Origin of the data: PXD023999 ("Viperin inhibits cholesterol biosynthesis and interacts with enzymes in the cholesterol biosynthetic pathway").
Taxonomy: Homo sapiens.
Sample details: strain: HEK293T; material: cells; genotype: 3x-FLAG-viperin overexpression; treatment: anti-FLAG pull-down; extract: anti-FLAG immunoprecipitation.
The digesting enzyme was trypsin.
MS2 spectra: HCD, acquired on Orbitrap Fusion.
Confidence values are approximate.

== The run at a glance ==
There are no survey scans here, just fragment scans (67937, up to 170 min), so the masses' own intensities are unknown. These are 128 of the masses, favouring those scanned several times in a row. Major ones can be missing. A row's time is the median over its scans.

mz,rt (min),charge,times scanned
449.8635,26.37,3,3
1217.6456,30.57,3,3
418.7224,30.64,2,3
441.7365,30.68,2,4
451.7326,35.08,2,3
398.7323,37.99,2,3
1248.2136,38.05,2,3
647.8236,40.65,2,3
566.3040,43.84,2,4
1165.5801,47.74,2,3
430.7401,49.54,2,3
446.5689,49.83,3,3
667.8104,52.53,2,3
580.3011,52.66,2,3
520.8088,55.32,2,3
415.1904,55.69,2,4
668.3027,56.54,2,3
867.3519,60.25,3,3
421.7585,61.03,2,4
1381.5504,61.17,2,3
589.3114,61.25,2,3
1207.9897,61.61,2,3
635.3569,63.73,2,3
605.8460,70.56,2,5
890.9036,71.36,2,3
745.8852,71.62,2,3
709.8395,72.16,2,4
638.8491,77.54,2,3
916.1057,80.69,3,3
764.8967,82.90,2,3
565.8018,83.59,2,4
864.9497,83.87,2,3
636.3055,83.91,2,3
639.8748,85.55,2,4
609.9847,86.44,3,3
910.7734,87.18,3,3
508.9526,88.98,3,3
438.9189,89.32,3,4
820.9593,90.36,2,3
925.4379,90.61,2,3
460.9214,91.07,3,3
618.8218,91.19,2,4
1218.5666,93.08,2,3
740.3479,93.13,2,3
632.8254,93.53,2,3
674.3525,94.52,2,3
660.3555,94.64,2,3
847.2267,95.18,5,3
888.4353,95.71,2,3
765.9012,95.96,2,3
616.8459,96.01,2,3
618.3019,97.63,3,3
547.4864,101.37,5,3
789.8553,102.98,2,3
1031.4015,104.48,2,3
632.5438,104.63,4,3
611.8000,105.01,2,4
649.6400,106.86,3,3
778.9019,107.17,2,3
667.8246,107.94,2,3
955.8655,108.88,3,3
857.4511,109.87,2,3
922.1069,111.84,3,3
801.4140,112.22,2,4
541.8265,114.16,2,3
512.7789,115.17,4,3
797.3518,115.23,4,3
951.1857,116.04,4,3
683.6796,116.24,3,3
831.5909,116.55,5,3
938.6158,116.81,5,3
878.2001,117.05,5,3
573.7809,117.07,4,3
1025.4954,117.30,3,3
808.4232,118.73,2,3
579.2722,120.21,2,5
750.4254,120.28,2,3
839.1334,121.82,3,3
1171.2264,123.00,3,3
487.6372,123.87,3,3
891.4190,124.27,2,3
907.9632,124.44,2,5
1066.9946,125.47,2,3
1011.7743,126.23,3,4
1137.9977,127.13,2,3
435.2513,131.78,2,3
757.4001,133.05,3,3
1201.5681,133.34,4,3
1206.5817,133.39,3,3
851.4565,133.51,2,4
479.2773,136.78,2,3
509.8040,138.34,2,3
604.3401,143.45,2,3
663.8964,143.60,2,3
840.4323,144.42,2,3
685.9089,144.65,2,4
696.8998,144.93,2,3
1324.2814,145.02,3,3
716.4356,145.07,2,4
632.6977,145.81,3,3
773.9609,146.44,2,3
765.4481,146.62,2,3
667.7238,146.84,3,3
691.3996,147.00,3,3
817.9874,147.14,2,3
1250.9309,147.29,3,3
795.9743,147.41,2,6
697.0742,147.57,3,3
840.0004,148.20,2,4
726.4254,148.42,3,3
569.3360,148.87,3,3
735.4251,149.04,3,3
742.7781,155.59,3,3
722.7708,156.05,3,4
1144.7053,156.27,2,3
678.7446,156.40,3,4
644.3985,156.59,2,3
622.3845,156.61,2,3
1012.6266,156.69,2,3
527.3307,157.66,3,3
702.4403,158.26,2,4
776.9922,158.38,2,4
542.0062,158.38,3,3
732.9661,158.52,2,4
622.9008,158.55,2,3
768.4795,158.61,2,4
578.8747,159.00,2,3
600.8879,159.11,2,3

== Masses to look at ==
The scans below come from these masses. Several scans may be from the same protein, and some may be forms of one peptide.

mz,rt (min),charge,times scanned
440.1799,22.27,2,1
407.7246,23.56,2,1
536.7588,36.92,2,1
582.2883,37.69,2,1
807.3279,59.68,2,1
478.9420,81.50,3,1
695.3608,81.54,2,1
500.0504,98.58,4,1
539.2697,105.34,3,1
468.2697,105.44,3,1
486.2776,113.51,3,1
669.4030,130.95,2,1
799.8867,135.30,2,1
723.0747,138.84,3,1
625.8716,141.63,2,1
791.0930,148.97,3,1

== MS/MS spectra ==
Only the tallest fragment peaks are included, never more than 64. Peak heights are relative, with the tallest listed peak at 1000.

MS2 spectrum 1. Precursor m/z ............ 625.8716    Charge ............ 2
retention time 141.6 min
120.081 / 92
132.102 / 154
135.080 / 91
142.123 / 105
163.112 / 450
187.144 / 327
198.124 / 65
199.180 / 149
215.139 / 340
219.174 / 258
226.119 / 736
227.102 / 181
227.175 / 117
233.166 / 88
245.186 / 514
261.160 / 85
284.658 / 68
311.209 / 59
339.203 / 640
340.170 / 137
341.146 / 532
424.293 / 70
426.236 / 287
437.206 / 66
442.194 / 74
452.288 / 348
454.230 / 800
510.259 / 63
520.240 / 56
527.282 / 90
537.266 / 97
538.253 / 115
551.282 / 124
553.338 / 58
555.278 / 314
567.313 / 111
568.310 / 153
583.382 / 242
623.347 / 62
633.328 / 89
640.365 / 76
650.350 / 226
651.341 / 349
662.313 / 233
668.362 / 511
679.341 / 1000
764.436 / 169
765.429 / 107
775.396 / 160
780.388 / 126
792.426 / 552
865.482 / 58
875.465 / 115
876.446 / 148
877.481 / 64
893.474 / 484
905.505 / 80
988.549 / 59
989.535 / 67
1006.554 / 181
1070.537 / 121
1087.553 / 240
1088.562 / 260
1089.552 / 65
Annotated peaks: 132.102 (y1); 245.186 (y2); 583.382 (y5); 215.139 (b2); 555.278 (b5); 668.362 (b6); 893.474 (b8); 1006.554 (b9); 227.175 (y2-H2O); 537.266 (b5-H2O); 538.253 (b5-NH3); 650.350 (b6-H2O); 651.341 (b6-NH3); 875.465 (b8-H2O); 876.446 (b8-NH3); 988.549 (b9-H2O); 989.535 (b9-NH3); 187.144 (a2); 527.282 (a5); 640.365 (a6); 865.482 (a8); 339.203 (internal LPQ); 341.146 (internal PEN); 442.194 (internal TPEN); 452.288 (internal LPQI); 454.230 (internal PENL); 551.282 (internal PENLP); 679.341 (internal PENLPQ)
Peptide call: ITPENLPQILL
Confidence: 99%
Protein: Matrin-3 (MATR3, P43243)

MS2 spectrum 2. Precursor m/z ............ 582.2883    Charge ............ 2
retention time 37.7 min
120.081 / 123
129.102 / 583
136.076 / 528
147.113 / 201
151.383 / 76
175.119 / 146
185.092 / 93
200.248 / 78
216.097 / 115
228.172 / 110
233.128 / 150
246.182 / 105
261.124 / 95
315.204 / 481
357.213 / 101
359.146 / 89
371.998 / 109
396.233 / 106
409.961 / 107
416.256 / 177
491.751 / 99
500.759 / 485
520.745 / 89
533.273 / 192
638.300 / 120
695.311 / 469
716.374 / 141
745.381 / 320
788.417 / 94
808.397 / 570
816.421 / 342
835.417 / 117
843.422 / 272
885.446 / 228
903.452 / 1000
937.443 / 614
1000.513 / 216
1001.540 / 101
Annotated peaks: 147.113 (y1); 315.204 (y3); 416.256 (y4); 745.381 (y7); 816.421 (y8); 903.452 (y9); 1000.513 (y10); 500.759 (y10(2+)); 261.124 (b2); 129.102 (y1-H2O); 885.446 (y9-H2O); 491.751 (y10-H2O(2+)); 233.128 (a2); 185.092 (internal PS); 216.097 (internal TN); 136.076 (imm. Y)
Peptide call: YPSATNNTPAK
Confidence: 99%
Protein: Gem-associated protein 5 (GEMIN5, Q8TEQ6)

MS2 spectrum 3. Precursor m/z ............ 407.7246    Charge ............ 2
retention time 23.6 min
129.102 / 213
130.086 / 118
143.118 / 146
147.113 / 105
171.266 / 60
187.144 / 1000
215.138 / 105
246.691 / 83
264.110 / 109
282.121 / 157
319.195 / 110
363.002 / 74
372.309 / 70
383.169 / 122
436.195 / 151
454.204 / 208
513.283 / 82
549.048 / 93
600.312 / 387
Annotated peaks: 147.113 (y1); 319.195 (y3); 513.283 (y5); 600.312 (y6); 215.138 (b2); 129.102 (y1-H2O); 130.086 (y1-NH3); 187.144 (a2); 264.110 (internal SGH-H2O); 282.121 (internal SGH); 383.169 (internal SGHT)
Peptide call: TLSGHTAK
Confidence: 98%
Protein: Gem-associated protein 5 (GEMIN5, Q8TEQ6)

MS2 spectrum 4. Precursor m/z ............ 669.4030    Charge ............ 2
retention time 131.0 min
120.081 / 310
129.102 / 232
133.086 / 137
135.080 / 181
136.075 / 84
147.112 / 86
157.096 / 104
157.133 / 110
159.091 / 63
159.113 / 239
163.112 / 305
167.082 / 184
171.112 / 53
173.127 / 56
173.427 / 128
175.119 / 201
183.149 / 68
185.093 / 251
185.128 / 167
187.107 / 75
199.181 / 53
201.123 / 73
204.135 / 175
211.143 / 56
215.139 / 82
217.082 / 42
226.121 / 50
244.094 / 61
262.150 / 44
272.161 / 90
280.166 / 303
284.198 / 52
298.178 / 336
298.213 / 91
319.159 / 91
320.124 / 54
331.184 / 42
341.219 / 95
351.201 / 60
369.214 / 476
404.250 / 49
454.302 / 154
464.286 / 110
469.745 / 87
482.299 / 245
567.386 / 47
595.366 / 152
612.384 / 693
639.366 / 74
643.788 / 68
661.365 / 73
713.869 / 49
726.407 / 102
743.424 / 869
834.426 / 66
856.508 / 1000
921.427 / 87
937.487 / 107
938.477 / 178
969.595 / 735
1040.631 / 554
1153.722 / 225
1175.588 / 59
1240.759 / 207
Annotated peaks: 175.119 (y1); 612.384 (y5); 743.424 (y6); 856.508 (y7); 969.595 (y8); 1040.631 (y9); 1153.722 (y10); 1240.759 (y11); 185.093 (b2); 298.178 (b3); 369.214 (b4); 482.299 (b5); 167.082 (b2-H2O); 280.166 (b3-H2O); 351.201 (b4-H2O); 464.286 (b5-H2O); 157.096 (a2); 341.219 (a4); 454.302 (a5); 157.133 (internal LA-CO); 173.127 (internal SL-CO); 183.149 (internal PI-CO); 185.128 (internal LA); 201.123 (internal SL); 211.143 (internal PI); 272.161 (internal SLA); 298.213 (internal LAL)
Peptide call: PSLALIMPIVQR
Confidence: 99%
Protein: Stalled ribosome sensor GCN1 (GCN1, Q92616)

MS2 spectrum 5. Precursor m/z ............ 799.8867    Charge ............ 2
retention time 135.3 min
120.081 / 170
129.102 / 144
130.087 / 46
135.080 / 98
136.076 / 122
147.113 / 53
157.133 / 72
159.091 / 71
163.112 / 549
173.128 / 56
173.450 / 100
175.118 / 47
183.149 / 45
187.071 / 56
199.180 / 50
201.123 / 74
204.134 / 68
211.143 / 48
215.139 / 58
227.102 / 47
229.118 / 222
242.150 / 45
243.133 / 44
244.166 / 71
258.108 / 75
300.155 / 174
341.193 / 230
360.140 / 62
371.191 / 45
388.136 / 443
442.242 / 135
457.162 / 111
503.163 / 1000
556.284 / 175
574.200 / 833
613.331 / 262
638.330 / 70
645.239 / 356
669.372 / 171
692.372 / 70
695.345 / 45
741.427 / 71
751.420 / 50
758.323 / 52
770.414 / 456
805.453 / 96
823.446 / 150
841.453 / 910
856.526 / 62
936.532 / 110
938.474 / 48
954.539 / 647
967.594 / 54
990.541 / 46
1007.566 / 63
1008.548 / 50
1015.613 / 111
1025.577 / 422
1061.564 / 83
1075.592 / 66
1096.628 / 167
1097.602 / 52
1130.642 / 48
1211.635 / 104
Annotated peaks: 147.113 (y1); 204.134 (y2); 341.193 (y3); 442.242 (y4); 556.284 (y5); 669.372 (y6); 770.414 (y7); 841.453 (y8); 954.539 (y9); 1025.577 (y10); 1211.635 (y12); 388.136 (b3); 503.163 (b4); 574.200 (b5); 645.239 (b6); 758.323 (b7); 129.102 (y1-H2O); 130.087 (y1-NH3); 823.446 (y8-H2O); 936.532 (y9-H2O); 1007.566 (y10-H2O); 1008.548 (y10-NH3); 360.140 (a3); 187.071 (internal DA); 201.123 (internal LD-CO); 215.139 (internal TL); 229.118 (internal LD); 258.108 (internal DAA); 300.155 (internal LDA); 371.191 (internal LDAA)
Peptide call: C[Pyro-carbamidomethyl]MLDAALATLNTHGK
Confidence: 70%
Protein: Stalled ribosome sensor GCN1 (GCN1, Q92616), if the peptide is right

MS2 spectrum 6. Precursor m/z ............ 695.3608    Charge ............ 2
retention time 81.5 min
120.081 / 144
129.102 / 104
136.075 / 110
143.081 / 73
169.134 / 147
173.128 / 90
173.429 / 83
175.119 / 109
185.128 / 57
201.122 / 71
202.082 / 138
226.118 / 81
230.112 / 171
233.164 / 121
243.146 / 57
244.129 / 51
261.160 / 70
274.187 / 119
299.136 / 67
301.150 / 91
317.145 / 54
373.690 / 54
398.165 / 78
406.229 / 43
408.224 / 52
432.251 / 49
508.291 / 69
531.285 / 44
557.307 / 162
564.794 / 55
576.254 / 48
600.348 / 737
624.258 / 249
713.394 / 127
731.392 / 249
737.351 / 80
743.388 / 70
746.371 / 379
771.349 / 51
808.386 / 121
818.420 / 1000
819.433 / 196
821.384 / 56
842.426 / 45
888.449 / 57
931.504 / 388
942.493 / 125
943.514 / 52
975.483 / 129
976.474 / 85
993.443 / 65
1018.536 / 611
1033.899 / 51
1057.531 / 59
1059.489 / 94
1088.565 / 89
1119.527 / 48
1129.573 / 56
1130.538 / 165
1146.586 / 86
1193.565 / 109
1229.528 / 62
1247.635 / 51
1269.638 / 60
Annotated peaks: 175.119 (y1); 432.251 (y4); 600.348 (y6); 731.392 (y7); 818.420 (y8); 931.504 (y9); 1018.536 (y10); 1146.586 (y11); 1247.635 (y12); 143.081 (b2); 244.129 (b3); 1129.573 (y11-NH3); 564.794 (y11-H2O(2+)); 226.118 (b3-H2O); 173.128 (internal SL-CO); 201.122 (internal SL); 230.112 (internal TQ); 299.136 (internal TQS-H2O); 301.150 (internal ATQ); 317.145 (internal TQS)
Peptide call: AATQSLSMPASLGR
Confidence: 99%
Protein: Matrin-3 (MATR3, P43243)

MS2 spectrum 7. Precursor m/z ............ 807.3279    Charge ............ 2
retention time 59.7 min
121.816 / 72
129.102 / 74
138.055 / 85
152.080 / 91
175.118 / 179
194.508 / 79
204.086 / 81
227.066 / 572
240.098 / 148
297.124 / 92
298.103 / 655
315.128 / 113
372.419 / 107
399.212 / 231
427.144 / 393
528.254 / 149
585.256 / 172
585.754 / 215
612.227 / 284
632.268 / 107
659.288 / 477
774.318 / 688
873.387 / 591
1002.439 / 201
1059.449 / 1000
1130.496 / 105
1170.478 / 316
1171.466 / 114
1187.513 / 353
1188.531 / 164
Annotated peaks: 175.118 (y1); 399.212 (y3); 528.254 (y4); 659.288 (y5); 774.318 (y6); 873.387 (y7); 1002.439 (y8); 1059.449 (y9); 1187.513 (y10); 227.066 (b2); 298.103 (b3); 427.144 (b4); 612.227 (b6); 1170.478 (y10-NH3); 585.256 (y10-H2O(2+)); 585.754 (y10-NH3(2+)); 315.128 (internal EQG)
Peptide call: EN[Ammonia-loss]AEQGEVDMESHR
Confidence: 70%
Protein: CD99 antigen (CD99, P14209), if the peptide is right

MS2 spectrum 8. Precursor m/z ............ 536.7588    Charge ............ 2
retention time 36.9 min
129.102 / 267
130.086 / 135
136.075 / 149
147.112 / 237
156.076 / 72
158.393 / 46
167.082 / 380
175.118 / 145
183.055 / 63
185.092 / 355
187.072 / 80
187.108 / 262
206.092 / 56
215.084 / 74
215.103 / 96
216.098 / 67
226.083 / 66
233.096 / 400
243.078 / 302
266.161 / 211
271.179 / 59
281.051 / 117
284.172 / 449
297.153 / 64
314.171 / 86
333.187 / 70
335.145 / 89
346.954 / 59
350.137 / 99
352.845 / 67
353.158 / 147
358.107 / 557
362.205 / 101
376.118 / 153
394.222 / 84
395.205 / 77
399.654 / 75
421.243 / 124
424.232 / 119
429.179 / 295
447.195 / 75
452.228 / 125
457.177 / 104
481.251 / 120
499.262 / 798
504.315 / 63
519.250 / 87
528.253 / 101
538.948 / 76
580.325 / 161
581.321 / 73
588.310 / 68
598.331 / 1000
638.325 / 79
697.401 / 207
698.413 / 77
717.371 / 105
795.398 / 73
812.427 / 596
Annotated peaks: 147.112 (y1); 284.172 (y2); 499.262 (y4); 598.331 (y5); 697.401 (y6); 812.427 (y7); 376.118 (b3); 129.102 (y1-H2O); 130.086 (y1-NH3); 266.161 (y2-H2O); 394.222 (y3-H2O); 395.205 (y3-NH3); 481.251 (y4-H2O); 580.325 (y5-H2O); 795.398 (y7-NH3); 243.078 (b2-H2O); 358.107 (b3-H2O); 457.177 (b4-H2O); 233.096 (a2); 187.108 (internal VS); 215.103 (internal DV); 216.098 (internal SQ); 314.171 (internal DVV); 335.145 (internal SQH-H2O); 353.158 (internal SQH); 452.228 (internal VSQH)
Peptide call: EMDVVSQHK
Confidence: 99%
Protein: Stalled ribosome sensor GCN1 (GCN1, Q92616)

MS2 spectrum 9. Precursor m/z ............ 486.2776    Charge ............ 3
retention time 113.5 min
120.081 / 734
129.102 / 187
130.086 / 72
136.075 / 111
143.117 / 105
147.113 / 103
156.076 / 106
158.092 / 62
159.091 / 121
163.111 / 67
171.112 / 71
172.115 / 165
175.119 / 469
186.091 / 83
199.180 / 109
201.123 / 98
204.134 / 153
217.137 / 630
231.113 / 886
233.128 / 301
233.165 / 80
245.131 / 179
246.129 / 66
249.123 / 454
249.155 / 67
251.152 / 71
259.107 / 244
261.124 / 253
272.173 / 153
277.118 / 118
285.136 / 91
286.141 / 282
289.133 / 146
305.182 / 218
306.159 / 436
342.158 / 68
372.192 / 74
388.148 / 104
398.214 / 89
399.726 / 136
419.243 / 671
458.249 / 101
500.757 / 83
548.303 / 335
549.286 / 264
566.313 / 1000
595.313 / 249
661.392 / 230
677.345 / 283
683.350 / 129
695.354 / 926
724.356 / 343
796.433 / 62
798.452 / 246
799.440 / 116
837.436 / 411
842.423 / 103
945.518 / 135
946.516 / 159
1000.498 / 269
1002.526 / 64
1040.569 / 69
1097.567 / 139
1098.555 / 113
Annotated peaks: 147.113 (y1); 204.134 (y2); 305.182 (y3); 548.303 (y6); 661.392 (y7); 798.452 (y8); 399.726 (y8(2+)); 945.518 (y9); 171.112 (b2); 286.141 (b3); 796.433 (b7); 129.102 (y1-H2O); 130.086 (y1-NH3); 143.117 (a2); 120.081 (imm. F); 946.516 (y9 M+1)
Peptide call: LGDLLFHISGVTGK
Confidence: 99%
Protein: Stalled ribosome sensor GCN1 (GCN1, Q92616)

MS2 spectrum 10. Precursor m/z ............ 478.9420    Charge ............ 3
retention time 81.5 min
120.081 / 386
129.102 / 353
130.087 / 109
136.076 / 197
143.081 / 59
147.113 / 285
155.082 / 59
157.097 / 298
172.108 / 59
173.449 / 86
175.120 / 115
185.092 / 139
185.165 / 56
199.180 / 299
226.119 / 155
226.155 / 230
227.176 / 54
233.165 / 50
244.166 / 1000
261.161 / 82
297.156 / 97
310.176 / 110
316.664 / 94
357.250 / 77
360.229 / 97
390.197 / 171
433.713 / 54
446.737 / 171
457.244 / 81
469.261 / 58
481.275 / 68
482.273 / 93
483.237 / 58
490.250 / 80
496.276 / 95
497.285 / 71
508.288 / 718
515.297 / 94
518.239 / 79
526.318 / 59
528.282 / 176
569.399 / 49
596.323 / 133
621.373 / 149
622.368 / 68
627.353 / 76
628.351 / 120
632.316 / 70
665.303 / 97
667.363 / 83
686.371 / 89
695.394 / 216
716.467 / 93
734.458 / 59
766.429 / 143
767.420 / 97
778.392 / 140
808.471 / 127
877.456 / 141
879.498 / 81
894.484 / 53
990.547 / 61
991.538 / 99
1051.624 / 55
Annotated peaks: 147.113 (y1); 244.166 (y2); 357.250 (y3); 569.399 (y5); 716.467 (y6); 1051.624 (y9); 526.318 (y9(2+)); 185.092 (b2); 433.713 (b8(2+)); 490.250 (b9(2+)); 596.323 (b11(2+)); 129.102 (y1-H2O); 130.087 (y1-NH3); 226.155 (y2-H2O); 157.097 (a2); 297.156 (internal PQA); 360.229 (internal FLV); 483.237 (internal PTHF); 497.285 (internal HFLV); 632.316 (internal PQAPTH); 120.081 (imm. F)
Peptide call: SPQAPTHFLVIPK
Confidence: 99%
Protein: Adenosine 5'-monophosphoramidase HINT1 (HINT1, P49773)

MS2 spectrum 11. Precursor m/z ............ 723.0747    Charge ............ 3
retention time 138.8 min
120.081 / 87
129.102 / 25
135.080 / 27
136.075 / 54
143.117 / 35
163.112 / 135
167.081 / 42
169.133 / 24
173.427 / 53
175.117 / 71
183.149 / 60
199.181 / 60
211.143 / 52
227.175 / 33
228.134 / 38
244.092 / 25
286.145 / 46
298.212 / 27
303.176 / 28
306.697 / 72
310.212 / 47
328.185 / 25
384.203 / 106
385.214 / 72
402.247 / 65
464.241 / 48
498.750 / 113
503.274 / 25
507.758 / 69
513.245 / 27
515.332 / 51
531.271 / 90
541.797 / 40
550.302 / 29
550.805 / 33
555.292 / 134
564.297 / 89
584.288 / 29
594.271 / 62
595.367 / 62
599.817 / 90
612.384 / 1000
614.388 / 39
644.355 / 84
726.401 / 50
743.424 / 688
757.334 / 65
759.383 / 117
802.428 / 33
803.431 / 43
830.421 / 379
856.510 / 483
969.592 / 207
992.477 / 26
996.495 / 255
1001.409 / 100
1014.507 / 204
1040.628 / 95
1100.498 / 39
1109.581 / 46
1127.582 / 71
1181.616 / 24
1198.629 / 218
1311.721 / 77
Against scan 4, this peptide measures about 829.41 Da heavier. Recurring here: scan 4's y1, y5, y6, y7, y8 and y9. Shifted by that mass: that scan's b2 to 1014.507 (b9 here), b3 to 1127.582 (b10 here), b4 to 1198.629 (b11 here), b5 to 1311.721 (b12 here).
Annotated peaks: 175.117 (y1); 303.176 (y2); 402.247 (y3); 515.332 (y4); 612.384 (y5); 306.697 (y5(2+)); 743.424 (y6); 856.510 (y7); 969.592 (y8); 1040.628 (y9); 384.203 (b3); 531.271 (b4); 644.355 (b5); 759.383 (b6); 830.421 (b7); 464.241 (b8(2+)); 1014.507 (b9); 507.758 (b9(2+)); 1127.582 (b10); 564.297 (b10(2+)); 1198.629 (b11); 599.817 (b11(2+)); 1311.721 (b12); 726.401 (y6-NH3); 996.495 (b9-H2O); 498.750 (b9-H2O(2+)); 1109.581 (b10-H2O); 555.292 (b10-H2O(2+)); 503.274 (a4); 802.428 (a7); 183.149 (internal PI-CO); 199.181 (internal LI-CO); 211.143 (internal PI); 227.175 (internal LI); 228.134 (internal VQ); 298.212 (internal LAL); 310.212 (internal PIV); 513.245 (internal HFID); 120.081 (imm. F)
Peptide call: FVHFIDAPSLALIMPIVQR
Confidence: 99%
Protein: Stalled ribosome sensor GCN1 (GCN1, Q92616)

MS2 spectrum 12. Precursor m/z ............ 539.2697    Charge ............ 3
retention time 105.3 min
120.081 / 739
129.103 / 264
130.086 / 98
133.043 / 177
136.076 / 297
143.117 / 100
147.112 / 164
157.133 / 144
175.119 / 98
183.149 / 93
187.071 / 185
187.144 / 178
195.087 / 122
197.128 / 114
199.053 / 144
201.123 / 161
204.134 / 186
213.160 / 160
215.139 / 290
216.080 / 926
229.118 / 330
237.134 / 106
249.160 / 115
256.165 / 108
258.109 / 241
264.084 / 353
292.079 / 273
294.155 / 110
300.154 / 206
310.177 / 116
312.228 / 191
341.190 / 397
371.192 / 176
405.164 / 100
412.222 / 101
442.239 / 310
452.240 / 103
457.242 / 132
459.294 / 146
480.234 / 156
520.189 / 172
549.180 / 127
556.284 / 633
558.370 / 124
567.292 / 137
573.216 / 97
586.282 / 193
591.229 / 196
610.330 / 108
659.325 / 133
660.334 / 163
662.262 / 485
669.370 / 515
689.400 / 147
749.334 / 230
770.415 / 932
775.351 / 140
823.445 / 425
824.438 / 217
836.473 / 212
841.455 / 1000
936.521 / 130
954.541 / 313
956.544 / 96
Annotated peaks: 147.112 (y1); 204.134 (y2); 341.190 (y3); 442.239 (y4); 556.284 (y5); 669.370 (y6); 770.415 (y7); 841.455 (y8); 954.541 (y9); 292.079 (b2); 405.164 (b3); 520.189 (b4); 591.229 (b5); 662.262 (b6); 775.351 (b7); 129.103 (y1-H2O); 130.086 (y1-NH3); 823.445 (y8-H2O); 824.438 (y8-NH3); 412.222 (y8-H2O(2+)); 936.521 (y9-H2O); 573.216 (b5-H2O); 133.043 (a1); 264.084 (a2); 187.071 (internal DA); 187.144 (internal TL-CO); 195.087 (internal HG); 197.128 (internal TL-H2O); 201.123 (internal LD-CO); 215.139 (internal TL); 229.118 (internal LD); 256.165 (internal AAL); 258.109 (internal DAA); 300.154 (internal LDA); 371.192 (internal LDAA)
Peptide call: C[Carbamidomethyl]MLDAALATLNTHGK
Confidence: 99%
Protein: Stalled ribosome sensor GCN1 (GCN1, Q92616)

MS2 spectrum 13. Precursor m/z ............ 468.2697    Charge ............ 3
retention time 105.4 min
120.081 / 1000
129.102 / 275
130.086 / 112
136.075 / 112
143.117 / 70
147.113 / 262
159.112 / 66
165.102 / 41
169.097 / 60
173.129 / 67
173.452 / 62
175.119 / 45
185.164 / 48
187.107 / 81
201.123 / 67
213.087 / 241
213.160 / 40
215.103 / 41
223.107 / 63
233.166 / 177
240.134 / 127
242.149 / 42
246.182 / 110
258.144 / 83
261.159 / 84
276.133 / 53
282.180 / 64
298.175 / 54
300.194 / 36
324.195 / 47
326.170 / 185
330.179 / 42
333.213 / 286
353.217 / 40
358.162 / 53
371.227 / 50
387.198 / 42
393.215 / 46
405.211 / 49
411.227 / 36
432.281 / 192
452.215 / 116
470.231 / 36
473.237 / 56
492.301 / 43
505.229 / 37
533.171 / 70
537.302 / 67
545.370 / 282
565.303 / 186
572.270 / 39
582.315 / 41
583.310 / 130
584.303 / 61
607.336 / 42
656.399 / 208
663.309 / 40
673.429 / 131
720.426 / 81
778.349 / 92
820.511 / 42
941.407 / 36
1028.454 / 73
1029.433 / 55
Annotated peaks: 147.113 (y1); 246.182 (y2); 333.213 (y3); 432.281 (y4); 545.370 (y5); 673.429 (y6); 258.144 (b2); 470.231 (b4); 583.310 (b5); 129.102 (y1-H2O); 130.086 (y1-NH3); 656.399 (y6-NH3); 240.134 (b2-H2O); 169.097 (b3-H2O(2+)); 452.215 (b4-H2O); 565.303 (b5-H2O); 159.112 (internal VS-CO); 185.164 (internal LV-CO); 187.107 (internal VS); 213.087 (internal PD); 213.160 (internal LV); 233.166 (internal IF-CO); 242.149 (internal QL); 261.159 (internal IF); 276.133 (internal FQ); 282.180 (internal LVS-H2O); 300.194 (internal LVS); 326.170 (internal PDI); 473.237 (internal PDIF); 120.081 (imm. F)
Peptide call: EKPDIFQLVSVK
Confidence: 99%
Protein: WD repeat-containing protein 75 (WDR75, Q8IWA0)

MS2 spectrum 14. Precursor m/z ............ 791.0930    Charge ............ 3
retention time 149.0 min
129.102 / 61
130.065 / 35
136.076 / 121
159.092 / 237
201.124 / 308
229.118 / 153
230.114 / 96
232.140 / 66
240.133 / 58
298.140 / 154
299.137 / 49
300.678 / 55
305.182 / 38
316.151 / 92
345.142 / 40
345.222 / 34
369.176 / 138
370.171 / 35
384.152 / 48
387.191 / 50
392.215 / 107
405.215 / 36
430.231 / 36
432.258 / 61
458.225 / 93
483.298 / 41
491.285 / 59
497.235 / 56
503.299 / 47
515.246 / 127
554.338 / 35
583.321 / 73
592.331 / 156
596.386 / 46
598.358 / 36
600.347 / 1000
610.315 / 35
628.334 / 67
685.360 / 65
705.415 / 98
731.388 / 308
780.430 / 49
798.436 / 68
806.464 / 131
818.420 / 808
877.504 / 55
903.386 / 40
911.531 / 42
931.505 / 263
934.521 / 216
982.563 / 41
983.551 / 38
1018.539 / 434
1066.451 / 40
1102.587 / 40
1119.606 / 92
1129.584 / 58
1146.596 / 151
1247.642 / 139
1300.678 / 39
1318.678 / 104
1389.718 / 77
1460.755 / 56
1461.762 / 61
Relative to scan 6, the neutral mass is about 981.55 Da heavier. The peaks in common include scan 6's y4, y6, y7, y8, y9, y10, y11 and y12.
Annotated peaks: 232.140 (y2); 345.222 (y3); 432.258 (y4); 503.299 (y5); 600.347 (y6); 300.678 (y6(2+)); 731.388 (y7); 818.420 (y8); 931.505 (y9); 1018.539 (y10); 1146.596 (y11); 1247.642 (y12); 1318.678 (y13); 1389.718 (y14); 1460.755 (y15); 229.118 (b2); 316.151 (b3); 387.191 (b4); 458.225 (b5); 515.246 (b6); 628.334 (b7); 798.436 (b9); 982.563 (b11); 583.321 (y6-NH3); 1300.678 (y13-H2O); 298.140 (b3-H2O); 369.176 (b4-H2O); 497.235 (b6-H2O); 610.315 (b7-H2O); 780.430 (b9-H2O); 201.124 (a2); 430.231 (a5); 230.114 (internal TQ); 1461.762 (y15 M+1)
Peptide call: DLSAAGIGLLAAATQSLSMPASLGR
Confidence: 99%
Protein: Matrin-3 (MATR3, P43243)

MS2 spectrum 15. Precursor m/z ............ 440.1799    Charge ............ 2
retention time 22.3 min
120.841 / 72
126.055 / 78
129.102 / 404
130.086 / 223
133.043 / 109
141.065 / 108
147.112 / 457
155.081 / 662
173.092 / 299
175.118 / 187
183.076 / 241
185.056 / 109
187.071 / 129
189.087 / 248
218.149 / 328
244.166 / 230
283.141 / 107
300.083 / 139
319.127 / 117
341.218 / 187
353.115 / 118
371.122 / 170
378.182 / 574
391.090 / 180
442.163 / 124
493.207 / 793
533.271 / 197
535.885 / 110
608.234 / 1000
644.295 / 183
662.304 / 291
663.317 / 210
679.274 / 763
Annotated peaks: 147.112 (y1); 218.149 (y2); 378.182 (y3); 493.207 (y4); 608.234 (y5); 679.274 (y6); 129.102 (y1-H2O); 130.086 (y1-NH3); 183.076 (b2-H2O); 173.092 (a2); 187.071 (internal AD); 391.090 (internal DDC[Carbamidomethyl]); 133.043 (imm. C(cam))
Peptide call: EAADDC[Carbamidomethyl]AK
Confidence: 99%
Protein: Stalled ribosome sensor GCN1 (GCN1, Q92616)

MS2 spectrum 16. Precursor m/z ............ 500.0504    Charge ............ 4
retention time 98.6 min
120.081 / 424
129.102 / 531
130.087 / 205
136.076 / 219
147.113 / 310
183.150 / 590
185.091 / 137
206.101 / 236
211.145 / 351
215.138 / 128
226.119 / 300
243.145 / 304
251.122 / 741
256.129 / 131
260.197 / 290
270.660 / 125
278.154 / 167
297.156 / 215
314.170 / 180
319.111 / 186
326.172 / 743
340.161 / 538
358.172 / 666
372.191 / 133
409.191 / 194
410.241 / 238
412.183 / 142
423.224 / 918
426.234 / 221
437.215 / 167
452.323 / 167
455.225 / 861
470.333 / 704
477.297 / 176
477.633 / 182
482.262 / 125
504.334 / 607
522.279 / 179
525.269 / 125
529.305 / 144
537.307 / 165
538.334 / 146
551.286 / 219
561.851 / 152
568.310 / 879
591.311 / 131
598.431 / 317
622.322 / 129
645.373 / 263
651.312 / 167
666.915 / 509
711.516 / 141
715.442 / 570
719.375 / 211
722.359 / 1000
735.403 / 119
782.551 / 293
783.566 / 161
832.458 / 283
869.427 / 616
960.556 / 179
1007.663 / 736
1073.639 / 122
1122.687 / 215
Annotated peaks: 147.113 (y1); 260.197 (y2); 470.333 (y4); 598.431 (y5); 711.516 (y6); 782.551 (y7); 1007.663 (y9); 504.334 (y9(2+)); 1122.687 (y10); 561.851 (y10(2+)); 666.915 (y12(2+)); 715.442 (y13(2+)); 477.297 (y13(3+)); 243.145 (b2); 358.172 (b3); 455.225 (b4); 568.310 (b5); 129.102 (y1-H2O); 130.087 (y1-NH3); 452.323 (y4-H2O); 226.119 (b2-NH3); 340.161 (b3-H2O); 437.215 (b4-H2O); 551.286 (b5-NH3); 183.150 (internal PL-CO); 211.145 (internal PL); 297.156 (internal PQA); 326.172 (internal DPL); 410.241 (internal PQAI); 412.183 (internal DPQA); 423.224 (internal DPLP); 538.334 (internal PQAIK); 622.322 (internal PLDPQA); 477.633 (y13(3+) M+1)
Peptide call: NKDPLPPLDPQAIKPILK
Confidence: 99%
Protein: Stalled ribosome sensor GCN1 (GCN1, Q92616)

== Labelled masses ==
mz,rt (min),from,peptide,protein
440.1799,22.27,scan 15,EAADDC[Carbamidomethyl]AK,GCN1
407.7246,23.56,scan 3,TLSGHTAK,GEMIN5
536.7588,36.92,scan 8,EMDVVSQHK,GCN1
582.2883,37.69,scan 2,YPSATNNTPAK,GEMIN5
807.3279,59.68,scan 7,EN[Ammonia-loss]AEQGEVDMESHR (uncertain),"CD99, if the peptide is right"
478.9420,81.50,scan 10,SPQAPTHFLVIPK,HINT1
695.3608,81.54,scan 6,AATQSLSMPASLGR,MATR3
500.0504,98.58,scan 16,NKDPLPPLDPQAIKPILK,GCN1
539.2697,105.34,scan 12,C[Carbamidomethyl]MLDAALATLNTHGK,GCN1
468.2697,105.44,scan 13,EKPDIFQLVSVK,WDR75
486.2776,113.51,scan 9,LGDLLFHISGVTGK,GCN1
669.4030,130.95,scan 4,PSLALIMPIVQR,GCN1
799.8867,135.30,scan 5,C[Pyro-carbamidomethyl]MLDAALATLNTHGK (uncertain),"GCN1, if the peptide is right"
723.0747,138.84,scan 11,FVHFIDAPSLALIMPIVQR,GCN1
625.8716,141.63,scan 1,ITPENLPQILL,MATR3
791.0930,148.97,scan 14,DLSAAGIGLLAAATQSLSMPASLGR,MATR3

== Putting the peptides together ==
- Scans 1, 6 and 14: 3 peptides of Matrin-3 (MATR3, P43243). These scans cover residues 20-44 and 133-143 of its 847 residues.
- Scans 2 and 3: 2 peptides of Gem-associated protein 5 (GEMIN5, Q8TEQ6). These scans cover residues 634-641 and 1188-1198 of its 1508 residues.
- Scans 4, 8, 9, 11, 12, 15 and 16: 7 peptides of Stalled ribosome sensor GCN1 (GCN1, Q92616). These scans cover residues 212-220, 1275-1289, 1477-1484, 1604-1622, 1839-1852 and 2578-2595 of its 2671 residues. Scan 5 may belong here too.